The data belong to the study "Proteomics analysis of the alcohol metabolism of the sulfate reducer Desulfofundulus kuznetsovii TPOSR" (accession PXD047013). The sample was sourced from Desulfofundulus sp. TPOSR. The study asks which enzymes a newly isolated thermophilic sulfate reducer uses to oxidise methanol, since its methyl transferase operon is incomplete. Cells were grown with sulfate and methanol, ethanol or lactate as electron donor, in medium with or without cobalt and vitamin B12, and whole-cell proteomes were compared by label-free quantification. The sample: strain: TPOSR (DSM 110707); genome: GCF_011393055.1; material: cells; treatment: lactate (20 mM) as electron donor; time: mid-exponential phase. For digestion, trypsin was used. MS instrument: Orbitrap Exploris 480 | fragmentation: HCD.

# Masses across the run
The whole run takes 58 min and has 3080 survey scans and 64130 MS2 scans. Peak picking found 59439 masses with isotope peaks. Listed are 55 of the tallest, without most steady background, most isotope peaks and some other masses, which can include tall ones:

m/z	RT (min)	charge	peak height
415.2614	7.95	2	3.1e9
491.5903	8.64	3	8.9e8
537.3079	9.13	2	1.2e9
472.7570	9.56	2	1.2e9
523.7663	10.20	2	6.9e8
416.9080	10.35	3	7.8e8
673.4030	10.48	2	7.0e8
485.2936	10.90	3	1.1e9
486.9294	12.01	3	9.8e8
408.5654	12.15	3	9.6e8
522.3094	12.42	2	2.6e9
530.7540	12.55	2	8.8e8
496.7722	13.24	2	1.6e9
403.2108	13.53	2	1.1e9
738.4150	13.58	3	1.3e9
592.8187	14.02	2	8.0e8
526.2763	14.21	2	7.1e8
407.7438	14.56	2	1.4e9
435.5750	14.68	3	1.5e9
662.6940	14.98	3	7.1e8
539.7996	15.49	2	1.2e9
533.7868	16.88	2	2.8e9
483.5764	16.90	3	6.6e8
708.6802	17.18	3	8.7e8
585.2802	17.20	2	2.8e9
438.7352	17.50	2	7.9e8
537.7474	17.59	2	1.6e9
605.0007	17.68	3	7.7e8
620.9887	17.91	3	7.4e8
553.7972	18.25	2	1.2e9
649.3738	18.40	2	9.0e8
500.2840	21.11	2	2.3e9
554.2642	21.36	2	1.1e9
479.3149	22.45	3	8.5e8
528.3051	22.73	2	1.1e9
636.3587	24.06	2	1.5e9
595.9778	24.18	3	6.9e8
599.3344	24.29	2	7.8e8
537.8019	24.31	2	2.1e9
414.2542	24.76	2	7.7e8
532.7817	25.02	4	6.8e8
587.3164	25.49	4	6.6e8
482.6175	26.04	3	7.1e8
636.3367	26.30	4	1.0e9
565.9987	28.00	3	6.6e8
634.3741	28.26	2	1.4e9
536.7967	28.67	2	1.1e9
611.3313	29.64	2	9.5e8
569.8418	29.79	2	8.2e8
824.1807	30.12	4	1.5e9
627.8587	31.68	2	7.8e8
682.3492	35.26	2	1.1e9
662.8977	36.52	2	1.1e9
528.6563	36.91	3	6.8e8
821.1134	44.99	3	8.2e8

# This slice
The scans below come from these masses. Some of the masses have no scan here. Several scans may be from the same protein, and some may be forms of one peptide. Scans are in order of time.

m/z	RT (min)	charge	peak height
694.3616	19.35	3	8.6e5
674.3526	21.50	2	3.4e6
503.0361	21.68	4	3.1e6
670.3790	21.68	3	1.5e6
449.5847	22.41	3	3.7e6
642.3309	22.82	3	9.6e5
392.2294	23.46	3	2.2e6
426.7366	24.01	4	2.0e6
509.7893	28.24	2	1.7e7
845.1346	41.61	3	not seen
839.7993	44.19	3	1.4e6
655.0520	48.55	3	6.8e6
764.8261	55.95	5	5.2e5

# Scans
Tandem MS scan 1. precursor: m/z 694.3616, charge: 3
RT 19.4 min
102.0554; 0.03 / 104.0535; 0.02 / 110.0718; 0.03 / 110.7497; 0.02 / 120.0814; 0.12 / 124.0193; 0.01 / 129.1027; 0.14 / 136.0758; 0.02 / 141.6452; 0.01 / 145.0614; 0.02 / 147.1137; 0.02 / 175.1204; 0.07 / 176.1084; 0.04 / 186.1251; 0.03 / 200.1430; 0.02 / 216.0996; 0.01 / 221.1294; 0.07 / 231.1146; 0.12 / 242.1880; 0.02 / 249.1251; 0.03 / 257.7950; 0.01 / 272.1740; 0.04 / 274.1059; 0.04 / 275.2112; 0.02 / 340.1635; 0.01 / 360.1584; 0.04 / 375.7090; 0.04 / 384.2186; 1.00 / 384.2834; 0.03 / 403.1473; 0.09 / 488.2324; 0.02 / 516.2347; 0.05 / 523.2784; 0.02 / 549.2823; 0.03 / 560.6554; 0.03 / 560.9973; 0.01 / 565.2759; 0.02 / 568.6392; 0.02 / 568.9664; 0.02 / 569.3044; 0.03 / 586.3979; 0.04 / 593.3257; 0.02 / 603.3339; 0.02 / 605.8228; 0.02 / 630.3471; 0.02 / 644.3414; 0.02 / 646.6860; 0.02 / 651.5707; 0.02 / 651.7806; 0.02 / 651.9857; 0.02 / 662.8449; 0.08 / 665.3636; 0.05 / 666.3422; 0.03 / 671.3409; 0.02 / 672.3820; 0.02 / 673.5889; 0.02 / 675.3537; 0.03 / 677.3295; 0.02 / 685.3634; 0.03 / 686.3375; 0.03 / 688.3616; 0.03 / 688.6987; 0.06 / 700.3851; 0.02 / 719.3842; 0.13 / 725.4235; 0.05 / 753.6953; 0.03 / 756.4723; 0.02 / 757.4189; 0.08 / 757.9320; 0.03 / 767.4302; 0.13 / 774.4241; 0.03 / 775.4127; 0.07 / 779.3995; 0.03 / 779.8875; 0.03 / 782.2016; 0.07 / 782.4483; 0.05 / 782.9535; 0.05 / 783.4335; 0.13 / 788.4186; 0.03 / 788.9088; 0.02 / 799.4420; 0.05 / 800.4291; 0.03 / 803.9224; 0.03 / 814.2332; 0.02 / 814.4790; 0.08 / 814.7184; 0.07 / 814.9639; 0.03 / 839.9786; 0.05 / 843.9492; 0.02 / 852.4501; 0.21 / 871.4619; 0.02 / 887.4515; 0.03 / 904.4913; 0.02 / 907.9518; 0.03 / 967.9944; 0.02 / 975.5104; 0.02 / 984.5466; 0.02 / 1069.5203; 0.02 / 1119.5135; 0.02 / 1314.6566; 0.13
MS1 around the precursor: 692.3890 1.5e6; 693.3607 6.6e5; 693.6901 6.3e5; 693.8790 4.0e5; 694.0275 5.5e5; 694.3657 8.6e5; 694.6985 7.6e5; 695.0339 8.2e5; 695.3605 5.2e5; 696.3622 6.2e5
Interpreted peaks: 102.06 (Imm-E), 145.06 (b2), 175.12 (y1), 274.11 (b3), 403.15 (b4), 516.23 (b5), 549.28 (b11-NH3^2), 603.33 (y17^3), 605.82 (y12^2), 662.84 (y13^2), 688.36 (precursor-H2O^3), 688.70 (precursor-NH3^3), 719.38 (y14^2), 757.42 (b7), 774.42 (y15-H2O^2), 783.43 (y15^2), 839.98 (y16^2), 871.46 (b8), 904.49 (y17^2)
Call: SGEEIKINVGSADPANAPRR - probable, 90%
Source protein: Cell shape-determining protein MreB (mreB, A0A1M6HPR8, Desulfofundulus thermosubterraneus)

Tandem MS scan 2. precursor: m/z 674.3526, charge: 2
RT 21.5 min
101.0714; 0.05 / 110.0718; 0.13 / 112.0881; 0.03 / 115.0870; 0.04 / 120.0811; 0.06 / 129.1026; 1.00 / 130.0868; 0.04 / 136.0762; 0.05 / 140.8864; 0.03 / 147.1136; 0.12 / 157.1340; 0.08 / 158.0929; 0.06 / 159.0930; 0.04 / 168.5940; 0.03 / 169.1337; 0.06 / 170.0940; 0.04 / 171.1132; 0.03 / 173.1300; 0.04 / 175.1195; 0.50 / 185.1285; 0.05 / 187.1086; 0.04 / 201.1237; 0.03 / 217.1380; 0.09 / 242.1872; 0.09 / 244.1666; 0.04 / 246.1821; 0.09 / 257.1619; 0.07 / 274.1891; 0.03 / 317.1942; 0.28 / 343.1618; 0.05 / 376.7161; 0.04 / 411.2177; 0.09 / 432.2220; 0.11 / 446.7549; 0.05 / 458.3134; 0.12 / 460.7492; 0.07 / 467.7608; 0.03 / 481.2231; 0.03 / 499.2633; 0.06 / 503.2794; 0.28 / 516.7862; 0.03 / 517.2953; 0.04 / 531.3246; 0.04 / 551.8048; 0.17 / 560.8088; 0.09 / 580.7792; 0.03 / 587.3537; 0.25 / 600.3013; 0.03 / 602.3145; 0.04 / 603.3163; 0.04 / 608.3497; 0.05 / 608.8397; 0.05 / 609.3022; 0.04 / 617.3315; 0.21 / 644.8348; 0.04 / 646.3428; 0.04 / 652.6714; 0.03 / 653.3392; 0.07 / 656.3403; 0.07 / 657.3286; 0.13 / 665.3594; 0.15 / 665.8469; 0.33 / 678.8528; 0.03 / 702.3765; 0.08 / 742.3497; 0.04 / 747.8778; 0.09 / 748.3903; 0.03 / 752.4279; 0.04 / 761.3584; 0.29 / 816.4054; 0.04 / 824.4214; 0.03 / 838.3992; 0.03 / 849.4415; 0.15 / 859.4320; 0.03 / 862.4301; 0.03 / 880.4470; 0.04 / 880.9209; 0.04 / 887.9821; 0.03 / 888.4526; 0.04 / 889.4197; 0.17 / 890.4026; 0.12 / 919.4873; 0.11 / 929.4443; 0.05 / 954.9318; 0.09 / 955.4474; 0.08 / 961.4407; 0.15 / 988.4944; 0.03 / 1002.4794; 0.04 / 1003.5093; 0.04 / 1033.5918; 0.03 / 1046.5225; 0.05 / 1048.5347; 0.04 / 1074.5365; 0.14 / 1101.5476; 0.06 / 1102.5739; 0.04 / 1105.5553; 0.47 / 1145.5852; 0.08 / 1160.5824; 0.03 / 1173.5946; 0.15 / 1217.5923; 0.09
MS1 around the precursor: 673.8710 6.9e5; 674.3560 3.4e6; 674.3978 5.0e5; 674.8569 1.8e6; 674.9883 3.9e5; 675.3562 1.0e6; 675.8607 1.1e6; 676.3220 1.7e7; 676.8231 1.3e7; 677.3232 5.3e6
Interpreted peaks: 112.09 (Imm-R-NH3), 120.08 (Imm-F), 158.09 (y1-NH3), 171.11 (b2), 175.12 (y1), 257.16 (y2-NH3), 274.19 (y2), 343.16 (b4), 458.31 (y4), 481.22 (b9^2), 499.26 (b5), 503.28 (y8^2), 587.35 (y5), 609.30 (y11-NH3^2), 665.85 (precursor-NH3^2), 702.38 (y6), 761.36 (b7), 849.44 (y7), 890.40 (b8), 961.44 (b9), 1102.57 (y9-H2O), 1160.58 (y10-NH3), 1173.59 (b11), 1217.59 (y11-NH3)
Call: LGGDRFDEAIVR - probable, 90%
Source protein: Cell shape-determining protein MreB (mreB, A0A1M6HPR8, Desulfofundulus thermosubterraneus)

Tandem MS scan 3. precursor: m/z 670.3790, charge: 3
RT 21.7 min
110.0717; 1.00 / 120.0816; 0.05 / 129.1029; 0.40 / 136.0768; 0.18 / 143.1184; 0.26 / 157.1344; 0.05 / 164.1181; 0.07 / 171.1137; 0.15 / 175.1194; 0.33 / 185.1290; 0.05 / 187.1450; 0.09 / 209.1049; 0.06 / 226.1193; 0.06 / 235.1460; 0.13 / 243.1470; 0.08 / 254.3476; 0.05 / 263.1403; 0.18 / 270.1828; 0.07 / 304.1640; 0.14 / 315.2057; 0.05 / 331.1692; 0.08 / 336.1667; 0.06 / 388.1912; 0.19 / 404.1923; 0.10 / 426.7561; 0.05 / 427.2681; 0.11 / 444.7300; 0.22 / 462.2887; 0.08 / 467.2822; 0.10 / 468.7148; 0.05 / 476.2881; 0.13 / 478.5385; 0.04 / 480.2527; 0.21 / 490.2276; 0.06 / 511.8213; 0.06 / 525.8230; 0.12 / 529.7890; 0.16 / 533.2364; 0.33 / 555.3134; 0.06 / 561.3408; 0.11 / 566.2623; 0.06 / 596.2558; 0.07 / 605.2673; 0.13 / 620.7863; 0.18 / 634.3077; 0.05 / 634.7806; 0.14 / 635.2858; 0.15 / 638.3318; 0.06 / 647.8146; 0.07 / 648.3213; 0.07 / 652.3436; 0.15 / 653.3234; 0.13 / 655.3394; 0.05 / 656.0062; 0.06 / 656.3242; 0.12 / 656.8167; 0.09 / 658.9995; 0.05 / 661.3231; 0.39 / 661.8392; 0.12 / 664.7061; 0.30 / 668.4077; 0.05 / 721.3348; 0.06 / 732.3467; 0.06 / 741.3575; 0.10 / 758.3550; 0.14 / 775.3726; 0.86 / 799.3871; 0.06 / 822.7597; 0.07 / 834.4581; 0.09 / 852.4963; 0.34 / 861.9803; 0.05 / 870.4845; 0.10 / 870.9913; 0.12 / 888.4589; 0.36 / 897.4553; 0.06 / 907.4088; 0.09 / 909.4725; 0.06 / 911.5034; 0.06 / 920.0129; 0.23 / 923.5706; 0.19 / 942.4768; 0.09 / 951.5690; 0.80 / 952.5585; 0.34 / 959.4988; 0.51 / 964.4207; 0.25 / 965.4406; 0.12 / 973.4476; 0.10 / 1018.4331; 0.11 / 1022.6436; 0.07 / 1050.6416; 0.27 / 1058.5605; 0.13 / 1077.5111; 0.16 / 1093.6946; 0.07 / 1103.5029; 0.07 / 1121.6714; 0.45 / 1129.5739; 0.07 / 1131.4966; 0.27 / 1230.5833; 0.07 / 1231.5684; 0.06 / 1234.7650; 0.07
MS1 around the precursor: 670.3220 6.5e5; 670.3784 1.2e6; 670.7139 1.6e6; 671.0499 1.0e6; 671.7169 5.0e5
Interpreted peaks: 143.12 (a2), 157.13 (int(AI-CO)), 171.11 (b2), 175.12 (y1), 185.13 (int(AI)), 243.15 (int(NK)), 270.18 (b3), 331.17 (y5^2), 388.19 (y6^2), 404.19 (y3), 426.76 (b8^2), 427.27 (int(AINK)), 444.73 (y7^2), 467.28 (b9-H2O^2), 476.29 (b9^2), 480.25 (y8^2), 525.82 (b10^2), 529.79 (y9^2), 533.24 (y4), 561.34 (b11^2), 661.32 (y5), 664.71 (precursor-NH3^3), 668.41 (b6), 758.36 (y6-NH3), 775.37 (y6), 852.50 (b8), 870.48 (y15^2), 870.99 (y15^2+i), 888.46 (y7), 911.50 (y16-NH3^2), 920.01 (y16^2), 923.57 (a9), 942.48 (y8-NH3), 951.57 (b9), 959.50 (y8), 1022.64 (a10), 1050.64 (b10), 1058.56 (y9), 1121.67 (b11), 1234.77 (b12)
Call: GIVLREPSVVAINKENS(fo)R - probable, 85%
Source protein: a variant or close relative of Cell shape-determining protein MreB (mreB, A0A1M6HPR8, Desulfofundulus thermosubterraneus)

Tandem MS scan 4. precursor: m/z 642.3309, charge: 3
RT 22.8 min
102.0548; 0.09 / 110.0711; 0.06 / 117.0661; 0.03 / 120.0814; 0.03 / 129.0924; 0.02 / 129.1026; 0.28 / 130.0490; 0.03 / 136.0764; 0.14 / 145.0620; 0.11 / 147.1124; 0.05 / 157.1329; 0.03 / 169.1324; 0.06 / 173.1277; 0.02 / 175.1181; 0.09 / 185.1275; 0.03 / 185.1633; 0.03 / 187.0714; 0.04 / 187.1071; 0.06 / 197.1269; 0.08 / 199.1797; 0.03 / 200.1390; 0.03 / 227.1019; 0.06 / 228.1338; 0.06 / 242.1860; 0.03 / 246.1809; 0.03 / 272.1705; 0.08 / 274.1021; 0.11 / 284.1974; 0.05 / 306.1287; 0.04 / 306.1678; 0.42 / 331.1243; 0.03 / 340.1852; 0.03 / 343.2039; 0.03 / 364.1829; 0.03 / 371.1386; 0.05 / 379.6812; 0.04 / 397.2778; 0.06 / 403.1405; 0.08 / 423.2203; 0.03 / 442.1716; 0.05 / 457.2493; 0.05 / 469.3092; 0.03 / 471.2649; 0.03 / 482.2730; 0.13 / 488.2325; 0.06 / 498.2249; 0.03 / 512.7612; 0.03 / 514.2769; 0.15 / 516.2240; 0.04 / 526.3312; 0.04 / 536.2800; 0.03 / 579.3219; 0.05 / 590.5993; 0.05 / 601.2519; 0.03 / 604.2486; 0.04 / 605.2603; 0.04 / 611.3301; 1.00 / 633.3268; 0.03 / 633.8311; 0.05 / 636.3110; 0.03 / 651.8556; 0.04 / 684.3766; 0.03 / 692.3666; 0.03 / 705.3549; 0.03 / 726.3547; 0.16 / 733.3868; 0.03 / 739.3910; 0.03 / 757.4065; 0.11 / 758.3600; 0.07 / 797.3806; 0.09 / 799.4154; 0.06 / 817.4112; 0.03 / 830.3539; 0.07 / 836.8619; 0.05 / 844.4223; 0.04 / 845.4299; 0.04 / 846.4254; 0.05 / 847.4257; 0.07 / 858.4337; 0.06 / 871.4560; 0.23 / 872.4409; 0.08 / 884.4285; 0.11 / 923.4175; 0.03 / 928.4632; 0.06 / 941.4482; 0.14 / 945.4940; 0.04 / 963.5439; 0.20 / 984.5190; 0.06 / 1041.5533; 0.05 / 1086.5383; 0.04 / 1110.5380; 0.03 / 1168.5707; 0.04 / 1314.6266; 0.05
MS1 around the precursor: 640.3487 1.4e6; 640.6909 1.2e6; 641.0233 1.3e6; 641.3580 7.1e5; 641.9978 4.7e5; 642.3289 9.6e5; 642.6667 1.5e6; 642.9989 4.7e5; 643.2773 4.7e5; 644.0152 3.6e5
Relative to scan 1, this peptide measures about 156.09 Da lighter. Shared peaks include that scan's b2, b3, b4, b5, b7, b8 and y1.
Interpreted peaks: 102.05 (Imm-E), 117.07 (a2), 145.06 (b2), 175.12 (y1), 272.17 (y2), 274.10 (b3), 331.12 (int(GSAD)), 343.20 (y3), 403.14 (b4), 457.25 (y4), 469.31 (int(IKIN)), 488.23 (a5), 498.22 (b5-H2O), 514.28 (b10^2), 516.22 (b5), 726.35 (b15-NH3^2), 739.39 (b7-H2O), 757.41 (b7), 871.46 (b8), 1168.57 (y12)
Call: SGEEIKINVGSADPANAPR - confident, 99%
Source protein: Cell shape-determining protein MreB (mreB, A0A1M6HPR8, Desulfofundulus thermosubterraneus)

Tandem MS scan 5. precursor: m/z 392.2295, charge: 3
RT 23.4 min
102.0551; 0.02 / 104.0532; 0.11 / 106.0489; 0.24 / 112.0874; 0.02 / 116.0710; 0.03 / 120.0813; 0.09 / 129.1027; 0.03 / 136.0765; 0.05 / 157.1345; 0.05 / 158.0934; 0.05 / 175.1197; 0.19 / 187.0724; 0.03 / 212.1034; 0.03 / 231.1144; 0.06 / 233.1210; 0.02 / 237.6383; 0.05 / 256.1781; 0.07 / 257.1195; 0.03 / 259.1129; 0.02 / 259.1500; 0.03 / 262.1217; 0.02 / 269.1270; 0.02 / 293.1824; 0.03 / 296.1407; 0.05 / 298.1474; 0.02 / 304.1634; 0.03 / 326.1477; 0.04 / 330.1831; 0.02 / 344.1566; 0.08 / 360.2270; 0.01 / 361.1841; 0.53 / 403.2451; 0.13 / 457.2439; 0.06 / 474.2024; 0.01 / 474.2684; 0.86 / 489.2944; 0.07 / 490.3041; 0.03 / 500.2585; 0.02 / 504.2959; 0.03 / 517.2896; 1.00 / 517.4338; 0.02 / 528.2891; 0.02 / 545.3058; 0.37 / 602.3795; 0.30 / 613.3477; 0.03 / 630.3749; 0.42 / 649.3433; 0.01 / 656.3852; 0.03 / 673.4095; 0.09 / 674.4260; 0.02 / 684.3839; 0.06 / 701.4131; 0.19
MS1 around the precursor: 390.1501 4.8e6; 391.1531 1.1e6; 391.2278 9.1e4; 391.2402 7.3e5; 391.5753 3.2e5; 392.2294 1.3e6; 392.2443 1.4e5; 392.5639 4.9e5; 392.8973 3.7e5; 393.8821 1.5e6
Interpreted peaks: 102.06 (Imm-E), 112.09 (Imm-R-NH3), 120.08 (Imm-F), 158.09 (y1-NH3), 175.12 (y1), 187.07 (int(GE)), 237.64 (y4^2), 256.18 (b2), 259.15 (b4^2), 262.12 (int(FN)), 304.16 (y2), 344.16 (y3-NH3), 361.18 (y3), 403.25 (b3), 457.24 (y4-NH3), 474.27 (y4), 489.29 (a4), 500.26 (b4-NH3), 517.29 (b4), 545.31 (y5), 602.38 (a5), 613.35 (b5-NH3), 630.37 (b5), 684.38 (b6-NH3), 701.41 (b6)
Call: RVFNLAIGER - confident, 99%
Source protein: Cell shape-determining protein MreB (mreB, A0A1M6HPR8, Desulfofundulus thermosubterraneus)

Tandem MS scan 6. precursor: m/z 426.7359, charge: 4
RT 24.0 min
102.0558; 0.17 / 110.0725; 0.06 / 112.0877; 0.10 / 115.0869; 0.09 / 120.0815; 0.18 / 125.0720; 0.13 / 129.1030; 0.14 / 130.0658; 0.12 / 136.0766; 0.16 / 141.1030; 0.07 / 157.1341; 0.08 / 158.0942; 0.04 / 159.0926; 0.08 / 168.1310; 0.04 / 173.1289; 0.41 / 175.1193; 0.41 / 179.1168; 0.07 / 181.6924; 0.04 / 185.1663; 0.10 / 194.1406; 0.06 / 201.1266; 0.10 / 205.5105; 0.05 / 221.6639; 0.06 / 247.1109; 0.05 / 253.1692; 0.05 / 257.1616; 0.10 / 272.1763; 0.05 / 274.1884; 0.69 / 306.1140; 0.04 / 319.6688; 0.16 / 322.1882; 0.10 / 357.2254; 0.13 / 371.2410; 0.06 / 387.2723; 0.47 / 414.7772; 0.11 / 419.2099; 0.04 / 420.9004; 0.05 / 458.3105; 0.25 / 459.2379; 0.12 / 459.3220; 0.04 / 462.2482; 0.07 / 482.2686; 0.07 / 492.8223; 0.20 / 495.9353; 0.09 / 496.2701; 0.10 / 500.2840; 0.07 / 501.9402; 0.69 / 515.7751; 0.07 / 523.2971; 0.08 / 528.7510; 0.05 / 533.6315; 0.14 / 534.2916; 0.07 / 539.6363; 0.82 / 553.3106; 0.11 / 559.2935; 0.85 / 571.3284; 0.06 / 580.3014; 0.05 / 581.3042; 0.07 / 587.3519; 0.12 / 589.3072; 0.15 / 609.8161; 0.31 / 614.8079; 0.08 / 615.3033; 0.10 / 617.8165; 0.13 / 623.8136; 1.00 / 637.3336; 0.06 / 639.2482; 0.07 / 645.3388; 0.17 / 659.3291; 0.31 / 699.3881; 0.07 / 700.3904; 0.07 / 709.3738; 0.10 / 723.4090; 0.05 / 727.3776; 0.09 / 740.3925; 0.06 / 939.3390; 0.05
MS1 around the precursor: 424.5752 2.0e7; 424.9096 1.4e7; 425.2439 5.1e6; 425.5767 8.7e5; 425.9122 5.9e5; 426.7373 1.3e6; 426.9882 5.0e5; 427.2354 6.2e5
Compared with scan 2, the neutral mass is about 356.22 Da heavier. The peaks in common include scan 2's y1, y2, y4 and y5. Moved by the same mass, divided by the ion's charge: that scan's b4 to 699.39 (b7 here), b9^2 to 659.33 (b12^2 here).
Interpreted peaks: 102.06 (Imm-E), 112.09 (Imm-R-NH3), 120.08 (Imm-F), 158.09 (y1-NH3), 173.13 (a2), 175.12 (y1), 179.12 (b3^2), 194.14 (y3^2), 201.13 (b2), 257.16 (y2-NH3), 274.19 (y2), 357.23 (b3), 387.27 (y3), 458.31 (y4), 501.94 (y13^3), 539.64 (y14^3), 559.29 (b10^2), 580.30 (y10-H2O^2), 587.35 (y5), 589.31 (y10^2), 614.81 (b11-H2O^2), 615.30 (b11-NH3^2), 617.82 (y11^2), 623.81 (b11^2), 659.33 (b12^2), 699.39 (b7)
Call: SLRLGGDRFDEAIVR - confident, 99%
Source protein: Cell shape-determining protein MreB (mreB, A0A1M6HPR8, Desulfofundulus thermosubterraneus)

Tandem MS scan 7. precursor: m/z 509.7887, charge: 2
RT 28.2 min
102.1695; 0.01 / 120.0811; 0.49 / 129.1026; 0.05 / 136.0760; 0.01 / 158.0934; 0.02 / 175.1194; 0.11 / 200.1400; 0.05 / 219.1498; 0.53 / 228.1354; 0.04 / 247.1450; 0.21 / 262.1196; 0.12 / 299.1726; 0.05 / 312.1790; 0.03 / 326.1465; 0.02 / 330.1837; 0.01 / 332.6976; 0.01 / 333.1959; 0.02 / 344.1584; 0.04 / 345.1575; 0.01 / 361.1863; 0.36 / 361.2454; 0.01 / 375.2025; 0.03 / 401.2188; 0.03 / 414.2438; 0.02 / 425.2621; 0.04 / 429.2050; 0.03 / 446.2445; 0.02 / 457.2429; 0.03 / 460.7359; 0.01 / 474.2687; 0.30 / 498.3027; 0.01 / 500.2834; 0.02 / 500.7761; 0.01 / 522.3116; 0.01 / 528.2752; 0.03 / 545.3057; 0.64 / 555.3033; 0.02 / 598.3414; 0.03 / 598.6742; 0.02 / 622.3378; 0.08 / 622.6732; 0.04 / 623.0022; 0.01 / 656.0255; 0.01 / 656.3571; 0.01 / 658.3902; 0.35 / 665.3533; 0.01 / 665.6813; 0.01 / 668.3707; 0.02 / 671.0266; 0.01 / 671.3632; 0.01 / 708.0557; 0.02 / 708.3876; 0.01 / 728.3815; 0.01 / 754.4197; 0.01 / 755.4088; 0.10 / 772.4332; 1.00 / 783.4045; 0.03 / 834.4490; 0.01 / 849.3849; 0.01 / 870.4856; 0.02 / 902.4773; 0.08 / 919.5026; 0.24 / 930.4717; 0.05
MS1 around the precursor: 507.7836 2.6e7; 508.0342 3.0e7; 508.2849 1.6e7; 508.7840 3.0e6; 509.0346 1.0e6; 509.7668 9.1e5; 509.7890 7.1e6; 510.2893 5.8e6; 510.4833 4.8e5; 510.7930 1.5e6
Compared with scan 5, this peptide measures about 156.10 Da lighter. Shared peaks include scan 5's y1. Shifted by that mass: scan 5's b3 to 247.15 (b2 here), b4 to 361.19 (b3 here), b5 to 474.27 (b4 here), b6 to 545.31 (b5 here).
Interpreted peaks: 120.08 (Imm-F), 158.09 (y1-NH3), 175.12 (y1), 200.14 (int(NL-CO)), 219.15 (a2), 228.14 (int(NL)), 247.15 (b2), 262.12 (int(FN)), 299.17 (int(NLA)), 333.20 (a3), 344.16 (b3-NH3), 361.19 (b3), 375.20 (int(FNL)), 457.24 (b4-NH3), 474.27 (b4), 500.78 (precursor-H2O^2), 528.28 (b5-NH3), 545.31 (b5), 658.39 (b6), 754.42 (y7-H2O), 755.41 (y7-NH3), 772.43 (y7), 902.48 (y8-NH3), 919.50 (y8)
Call: VFNLAIGER - confident, 99%
Source protein: Cell shape-determining protein MreB (mreB, A0A1M6HPR8, Desulfofundulus thermosubterraneus)

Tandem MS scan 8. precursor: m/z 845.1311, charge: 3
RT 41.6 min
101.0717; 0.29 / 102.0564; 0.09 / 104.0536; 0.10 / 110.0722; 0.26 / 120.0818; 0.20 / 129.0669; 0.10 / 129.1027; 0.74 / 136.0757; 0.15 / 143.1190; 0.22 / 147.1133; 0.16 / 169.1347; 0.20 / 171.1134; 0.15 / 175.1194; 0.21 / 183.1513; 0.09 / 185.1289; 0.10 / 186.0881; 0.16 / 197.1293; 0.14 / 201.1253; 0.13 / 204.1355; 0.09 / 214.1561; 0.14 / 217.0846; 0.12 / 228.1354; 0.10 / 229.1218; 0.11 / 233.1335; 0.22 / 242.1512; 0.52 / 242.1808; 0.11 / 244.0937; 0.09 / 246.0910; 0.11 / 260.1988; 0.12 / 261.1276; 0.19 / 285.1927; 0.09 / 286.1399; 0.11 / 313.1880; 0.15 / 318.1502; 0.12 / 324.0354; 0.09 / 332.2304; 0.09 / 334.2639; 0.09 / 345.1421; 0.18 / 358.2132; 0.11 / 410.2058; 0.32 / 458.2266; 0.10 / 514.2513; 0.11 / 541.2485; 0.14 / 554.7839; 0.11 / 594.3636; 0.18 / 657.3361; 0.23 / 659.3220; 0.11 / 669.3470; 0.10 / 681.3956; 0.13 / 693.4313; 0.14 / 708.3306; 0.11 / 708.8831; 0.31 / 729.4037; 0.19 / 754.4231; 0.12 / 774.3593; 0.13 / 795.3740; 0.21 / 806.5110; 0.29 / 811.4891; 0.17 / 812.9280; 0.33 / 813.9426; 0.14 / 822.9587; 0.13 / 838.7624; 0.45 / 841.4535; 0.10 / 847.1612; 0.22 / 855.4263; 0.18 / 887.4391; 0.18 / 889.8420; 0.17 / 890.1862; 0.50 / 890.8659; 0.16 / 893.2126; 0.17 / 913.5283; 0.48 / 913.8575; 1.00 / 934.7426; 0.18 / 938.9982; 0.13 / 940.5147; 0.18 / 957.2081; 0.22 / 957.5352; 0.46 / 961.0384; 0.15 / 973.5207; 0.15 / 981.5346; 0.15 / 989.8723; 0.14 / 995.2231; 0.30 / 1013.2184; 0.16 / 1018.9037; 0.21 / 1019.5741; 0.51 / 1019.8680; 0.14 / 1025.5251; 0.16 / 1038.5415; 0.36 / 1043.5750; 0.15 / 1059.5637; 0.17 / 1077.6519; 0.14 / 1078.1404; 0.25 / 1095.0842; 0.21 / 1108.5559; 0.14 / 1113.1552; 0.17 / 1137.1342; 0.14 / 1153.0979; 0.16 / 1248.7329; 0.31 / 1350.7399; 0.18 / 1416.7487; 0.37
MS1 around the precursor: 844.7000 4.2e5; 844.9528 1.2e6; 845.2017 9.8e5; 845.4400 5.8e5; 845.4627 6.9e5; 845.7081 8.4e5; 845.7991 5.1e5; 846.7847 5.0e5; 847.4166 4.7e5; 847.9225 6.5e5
Interpreted peaks: 104.05 (Imm-M), 129.10 (y1-H2O), 136.08 (Imm-Y), 147.11 (y1), 197.13 (b2-CH4SO), 204.14 (y2), 233.13 (a2), 261.13 (b2), 318.15 (b3), 332.23 (y3), 594.36 (y5), 659.32 (b6), 693.43 (y6), 806.51 (y7), 887.44 (b8), 1043.58 (y20-NH3^2), 1137.13 (y22^2), 1248.73 (y12)
Call: M(ox)LGLNNDIGIDLGTANVLVYVKGK - probable, 90%
Source protein: Cell shape-determining protein MreB (mreB, A0A1M6HPR8, Desulfofundulus thermosubterraneus)

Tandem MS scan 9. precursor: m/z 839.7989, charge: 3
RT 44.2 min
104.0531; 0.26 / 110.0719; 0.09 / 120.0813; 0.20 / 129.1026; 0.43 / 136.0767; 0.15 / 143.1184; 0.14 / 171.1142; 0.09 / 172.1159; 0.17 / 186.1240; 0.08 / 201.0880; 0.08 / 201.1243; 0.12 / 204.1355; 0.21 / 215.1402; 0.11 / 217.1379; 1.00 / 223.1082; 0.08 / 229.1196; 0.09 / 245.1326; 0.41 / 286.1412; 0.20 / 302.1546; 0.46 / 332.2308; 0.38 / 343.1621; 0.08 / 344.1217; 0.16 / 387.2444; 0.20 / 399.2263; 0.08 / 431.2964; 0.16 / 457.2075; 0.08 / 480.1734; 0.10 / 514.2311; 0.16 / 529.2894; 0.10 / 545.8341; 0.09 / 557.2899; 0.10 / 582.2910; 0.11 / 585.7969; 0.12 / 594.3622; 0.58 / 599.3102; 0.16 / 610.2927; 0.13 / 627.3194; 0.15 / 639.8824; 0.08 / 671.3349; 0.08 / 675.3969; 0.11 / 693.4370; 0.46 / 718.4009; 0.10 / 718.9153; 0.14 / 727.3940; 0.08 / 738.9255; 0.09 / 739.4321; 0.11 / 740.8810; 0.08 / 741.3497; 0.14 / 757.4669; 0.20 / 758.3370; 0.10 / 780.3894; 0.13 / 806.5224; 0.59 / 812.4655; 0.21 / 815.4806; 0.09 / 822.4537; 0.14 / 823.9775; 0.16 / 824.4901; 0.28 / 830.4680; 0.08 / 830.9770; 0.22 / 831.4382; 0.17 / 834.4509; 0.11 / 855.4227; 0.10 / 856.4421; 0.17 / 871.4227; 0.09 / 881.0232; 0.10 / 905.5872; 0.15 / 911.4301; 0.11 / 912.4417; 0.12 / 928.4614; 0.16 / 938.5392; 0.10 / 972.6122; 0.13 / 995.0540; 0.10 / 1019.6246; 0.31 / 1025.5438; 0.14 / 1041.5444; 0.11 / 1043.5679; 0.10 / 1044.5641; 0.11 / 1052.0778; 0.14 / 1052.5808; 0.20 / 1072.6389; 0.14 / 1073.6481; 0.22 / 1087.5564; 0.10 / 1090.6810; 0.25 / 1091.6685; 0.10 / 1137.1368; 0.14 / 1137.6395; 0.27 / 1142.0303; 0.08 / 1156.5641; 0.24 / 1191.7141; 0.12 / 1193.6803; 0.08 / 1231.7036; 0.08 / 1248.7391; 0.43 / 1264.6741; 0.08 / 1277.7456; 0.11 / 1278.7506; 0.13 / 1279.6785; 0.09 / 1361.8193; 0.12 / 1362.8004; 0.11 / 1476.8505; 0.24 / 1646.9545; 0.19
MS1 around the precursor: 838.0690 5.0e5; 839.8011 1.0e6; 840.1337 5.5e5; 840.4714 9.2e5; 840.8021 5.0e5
Against scan 8, the neutral mass is about 16.00 Da lighter. Recurring here: that scan's y2, y3, y5, y6, y7, y12 and y22^2. Moved by the same mass: scan 8's b2 to 245.13, b3 to 302.15, b8 to 871.42.
Interpreted peaks: 104.05 (Imm-M), 129.10 (y1-H2O), 136.08 (Imm-Y), 143.12 (int(LG-CO)), 171.11 (int(LG)), 186.12 (y2-H2O), 201.12 (int(DI-CO)), 204.14 (y2), 217.14 (a2), 229.12 (int(DI)), 245.13 (b2), 286.14 (int(DIG)), 302.15 (b3), 332.23 (y3), 343.16 (int(NDI)), 344.12 (int(NND)), 399.23 (int(DIGI)), 431.30 (y4), 457.21 (int(LNND)), 529.29 (b5), 545.83 (y10^2), 594.36 (y5), 693.44 (y6), 738.93 (y14^2), 739.43 (y14^2+i), 806.52 (y7), 823.98 (y16^2), 871.42 (b8), 905.59 (y8), 911.43 (b9-NH3), 928.46 (b9), 995.05 (y19^2), 1019.62 (y9), 1041.54 (b10), 1043.57 (y20-NH3^2), 1052.08 (y20^2), 1052.58 (y20^2+i), 1073.65 (y10-NH3), 1090.68 (y10), 1137.14 (y22^2), 1137.64 (y22^2+i), 1156.56 (b11), 1191.71 (y11), 1193.68 (y23^2), 1231.70 (y12-NH3), 1248.74 (y12), 1361.82 (y13), 1476.85 (y14), 1646.95 (y16)
Call: MLGLNNDIGIDLGTANVLVYVKGK - confident, 99%
Source protein: Cell shape-determining protein MreB (mreB, A0A1M6HPR8, Desulfofundulus thermosubterraneus)

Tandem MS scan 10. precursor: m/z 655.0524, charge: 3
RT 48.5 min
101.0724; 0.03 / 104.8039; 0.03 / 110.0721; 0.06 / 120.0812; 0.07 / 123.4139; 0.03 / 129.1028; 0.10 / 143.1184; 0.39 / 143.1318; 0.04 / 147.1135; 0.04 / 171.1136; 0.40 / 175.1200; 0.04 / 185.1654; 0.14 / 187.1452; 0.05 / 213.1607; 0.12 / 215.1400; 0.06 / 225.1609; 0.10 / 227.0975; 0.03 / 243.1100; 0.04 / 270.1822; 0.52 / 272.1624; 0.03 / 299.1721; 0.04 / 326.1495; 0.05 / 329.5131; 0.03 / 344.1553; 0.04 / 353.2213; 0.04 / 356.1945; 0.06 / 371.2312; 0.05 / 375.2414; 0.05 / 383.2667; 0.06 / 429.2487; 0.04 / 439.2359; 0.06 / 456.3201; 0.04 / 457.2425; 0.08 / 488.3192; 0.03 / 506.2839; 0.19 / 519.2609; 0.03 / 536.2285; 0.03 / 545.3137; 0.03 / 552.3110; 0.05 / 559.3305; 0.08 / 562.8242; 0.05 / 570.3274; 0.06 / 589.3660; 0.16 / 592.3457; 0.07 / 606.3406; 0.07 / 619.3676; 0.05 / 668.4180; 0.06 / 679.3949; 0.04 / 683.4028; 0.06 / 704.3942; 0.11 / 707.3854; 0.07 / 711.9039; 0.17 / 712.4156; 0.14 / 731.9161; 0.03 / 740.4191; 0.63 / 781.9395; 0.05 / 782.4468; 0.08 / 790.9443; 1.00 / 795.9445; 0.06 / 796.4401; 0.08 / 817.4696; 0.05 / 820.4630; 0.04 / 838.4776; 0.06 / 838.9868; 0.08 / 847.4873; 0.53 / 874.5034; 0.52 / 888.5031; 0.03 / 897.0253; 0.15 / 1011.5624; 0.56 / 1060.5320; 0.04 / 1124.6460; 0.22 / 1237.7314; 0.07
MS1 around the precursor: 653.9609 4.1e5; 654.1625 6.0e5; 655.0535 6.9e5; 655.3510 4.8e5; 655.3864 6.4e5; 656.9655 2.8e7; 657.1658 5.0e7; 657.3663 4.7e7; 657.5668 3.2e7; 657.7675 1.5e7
Interpreted peaks: 110.07 (Imm-H), 143.12 (a2), 171.11 (b2), 175.12 (y1), 185.17 (int(IV-CO)), 187.15 (int(LT-CO)), 213.16 (int(IV)), 215.14 (int(LT)), 243.11 (int(GGGA)), 270.18 (b3), 272.16 (int(LTG)), 299.17 (int(GGAL)), 371.23 (int(VLTG)), 375.24 (y3), 383.27 (b4), 488.32 (y4), 506.28 (y9^2), 562.82 (y10^2), 589.37 (y5), 619.37 (y11^2), 683.40 (y13^2), 704.39 (y6), 711.90 (y14^2), 731.92 (y15-NH3^2), 740.42 (y15^2), 781.94 (y16-H2O^2), 782.45 (y16-H2O^2+i), 790.94 (y16^2), 817.47 (y7), 838.48 (y17-H2O^2), 838.99 (y17-H2O^2+i), 847.49 (y17^2), 874.50 (y8), 888.50 (y18-NH3^2), 897.03 (y18^2), 1011.56 (y9), 1124.65 (y10), 1237.73 (y11)
Call: GIVLTGGGALLHGIDTLLSR - confident, 99%
Source protein: Cell shape-determining protein MreB (mreB, A0A1M6HPR8, Desulfofundulus thermosubterraneus)

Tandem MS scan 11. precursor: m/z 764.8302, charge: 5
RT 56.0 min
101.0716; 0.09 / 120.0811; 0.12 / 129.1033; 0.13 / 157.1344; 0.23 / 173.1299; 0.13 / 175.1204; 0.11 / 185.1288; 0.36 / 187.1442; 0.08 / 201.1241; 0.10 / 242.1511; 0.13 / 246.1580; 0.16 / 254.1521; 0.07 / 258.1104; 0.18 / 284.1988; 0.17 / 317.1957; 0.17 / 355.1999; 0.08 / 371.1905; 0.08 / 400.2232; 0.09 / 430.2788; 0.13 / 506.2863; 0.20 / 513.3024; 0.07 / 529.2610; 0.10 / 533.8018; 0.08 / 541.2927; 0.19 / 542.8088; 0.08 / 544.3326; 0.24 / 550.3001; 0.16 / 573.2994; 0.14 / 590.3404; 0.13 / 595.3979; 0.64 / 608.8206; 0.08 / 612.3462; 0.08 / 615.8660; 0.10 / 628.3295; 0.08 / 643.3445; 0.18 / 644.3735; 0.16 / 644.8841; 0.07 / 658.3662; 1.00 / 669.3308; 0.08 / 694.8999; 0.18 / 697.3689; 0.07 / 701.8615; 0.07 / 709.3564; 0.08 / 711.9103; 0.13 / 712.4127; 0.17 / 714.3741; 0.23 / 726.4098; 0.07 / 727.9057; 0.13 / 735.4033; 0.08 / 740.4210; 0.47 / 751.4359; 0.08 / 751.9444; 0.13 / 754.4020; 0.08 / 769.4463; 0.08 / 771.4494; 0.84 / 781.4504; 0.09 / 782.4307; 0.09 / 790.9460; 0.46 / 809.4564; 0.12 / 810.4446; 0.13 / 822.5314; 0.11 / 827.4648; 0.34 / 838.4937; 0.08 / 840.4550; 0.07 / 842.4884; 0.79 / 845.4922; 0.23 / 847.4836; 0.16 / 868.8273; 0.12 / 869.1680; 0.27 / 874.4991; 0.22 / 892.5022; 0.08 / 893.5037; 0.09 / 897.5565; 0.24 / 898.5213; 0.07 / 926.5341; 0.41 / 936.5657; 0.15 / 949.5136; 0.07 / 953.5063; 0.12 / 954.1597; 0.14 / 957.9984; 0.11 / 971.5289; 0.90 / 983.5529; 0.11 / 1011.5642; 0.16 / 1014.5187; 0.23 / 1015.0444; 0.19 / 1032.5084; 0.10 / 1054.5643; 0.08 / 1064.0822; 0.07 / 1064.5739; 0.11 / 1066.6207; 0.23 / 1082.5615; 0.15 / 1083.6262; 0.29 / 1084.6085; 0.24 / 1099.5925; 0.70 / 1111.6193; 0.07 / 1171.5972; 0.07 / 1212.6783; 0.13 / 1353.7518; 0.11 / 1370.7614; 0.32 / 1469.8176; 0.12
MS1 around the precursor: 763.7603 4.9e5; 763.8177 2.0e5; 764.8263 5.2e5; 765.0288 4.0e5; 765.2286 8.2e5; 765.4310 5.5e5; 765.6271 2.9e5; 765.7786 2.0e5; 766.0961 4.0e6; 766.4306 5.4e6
Relative to scan 10, the neutral mass is about 1856.98 Da heavier. Shared peaks include scan 10's y1, y8, y9, y9^2, y14^2, y15^2, y16^2 and y17^2.
Interpreted peaks: 175.12 (y1), 201.12 (a2), 506.29 (y9^2), 573.30 (b10^2), 608.82 (b11^2), 709.36 (b6), 711.91 (y14^2), 712.41 (y14^2+i), 740.42 (y15^2), 782.43 (y16-NH3^2), 790.95 (y16^2), 838.49 (y17-H2O^2), 847.48 (y17^2), 868.83 (y26^3), 869.17 (y26^3+i), 874.50 (y8), 892.50 (y27^3), 958.00 (b18^2), 1011.56 (y9), 1032.51 (b9), 1064.08 (b20^2), 1111.62 (b21-H2O^2)
Call: EVLEHTPPELAADIVDKGIVLTGGGALLHGIDTLLSR - probable, 90%
Source protein: Cell shape-determining protein MreB (mreB, A0A1M6HPR8, Desulfofundulus thermosubterraneus)

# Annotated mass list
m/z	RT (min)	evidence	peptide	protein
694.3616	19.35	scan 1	SGEEIKINVGSADPANAPRR	mreB
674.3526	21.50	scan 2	LGGDRFDEAIVR	mreB
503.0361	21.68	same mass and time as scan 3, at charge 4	GIVLREPSVVAINKENS(fo)R	a variant or close relative of mreB
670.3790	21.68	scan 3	GIVLREPSVVAINKENS(fo)R	a variant or close relative of mreB
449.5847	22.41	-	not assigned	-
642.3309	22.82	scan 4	SGEEIKINVGSADPANAPR	mreB
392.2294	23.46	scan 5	RVFNLAIGER	mreB
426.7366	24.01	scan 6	SLRLGGDRFDEAIVR	mreB
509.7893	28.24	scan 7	VFNLAIGER	mreB
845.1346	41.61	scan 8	M(ox)LGLNNDIGIDLGTANVLVYVKGK	mreB
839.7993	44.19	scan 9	MLGLNNDIGIDLGTANVLVYVKGK	mreB
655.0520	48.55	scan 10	GIVLTGGGALLHGIDTLLSR	mreB
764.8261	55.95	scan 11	EVLEHTPPELAADIVDKGIVLTGGGALLHGIDTLLSR	mreB

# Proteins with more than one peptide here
- Scans 1, 2, 3, 4, 5, 6, 7, 8, 9, 10 and 11: 10 peptides of Cell shape-determining protein MreB (mreB, A0A1M6HPR8, Desulfofundulus thermosubterraneus) or of its close relatives.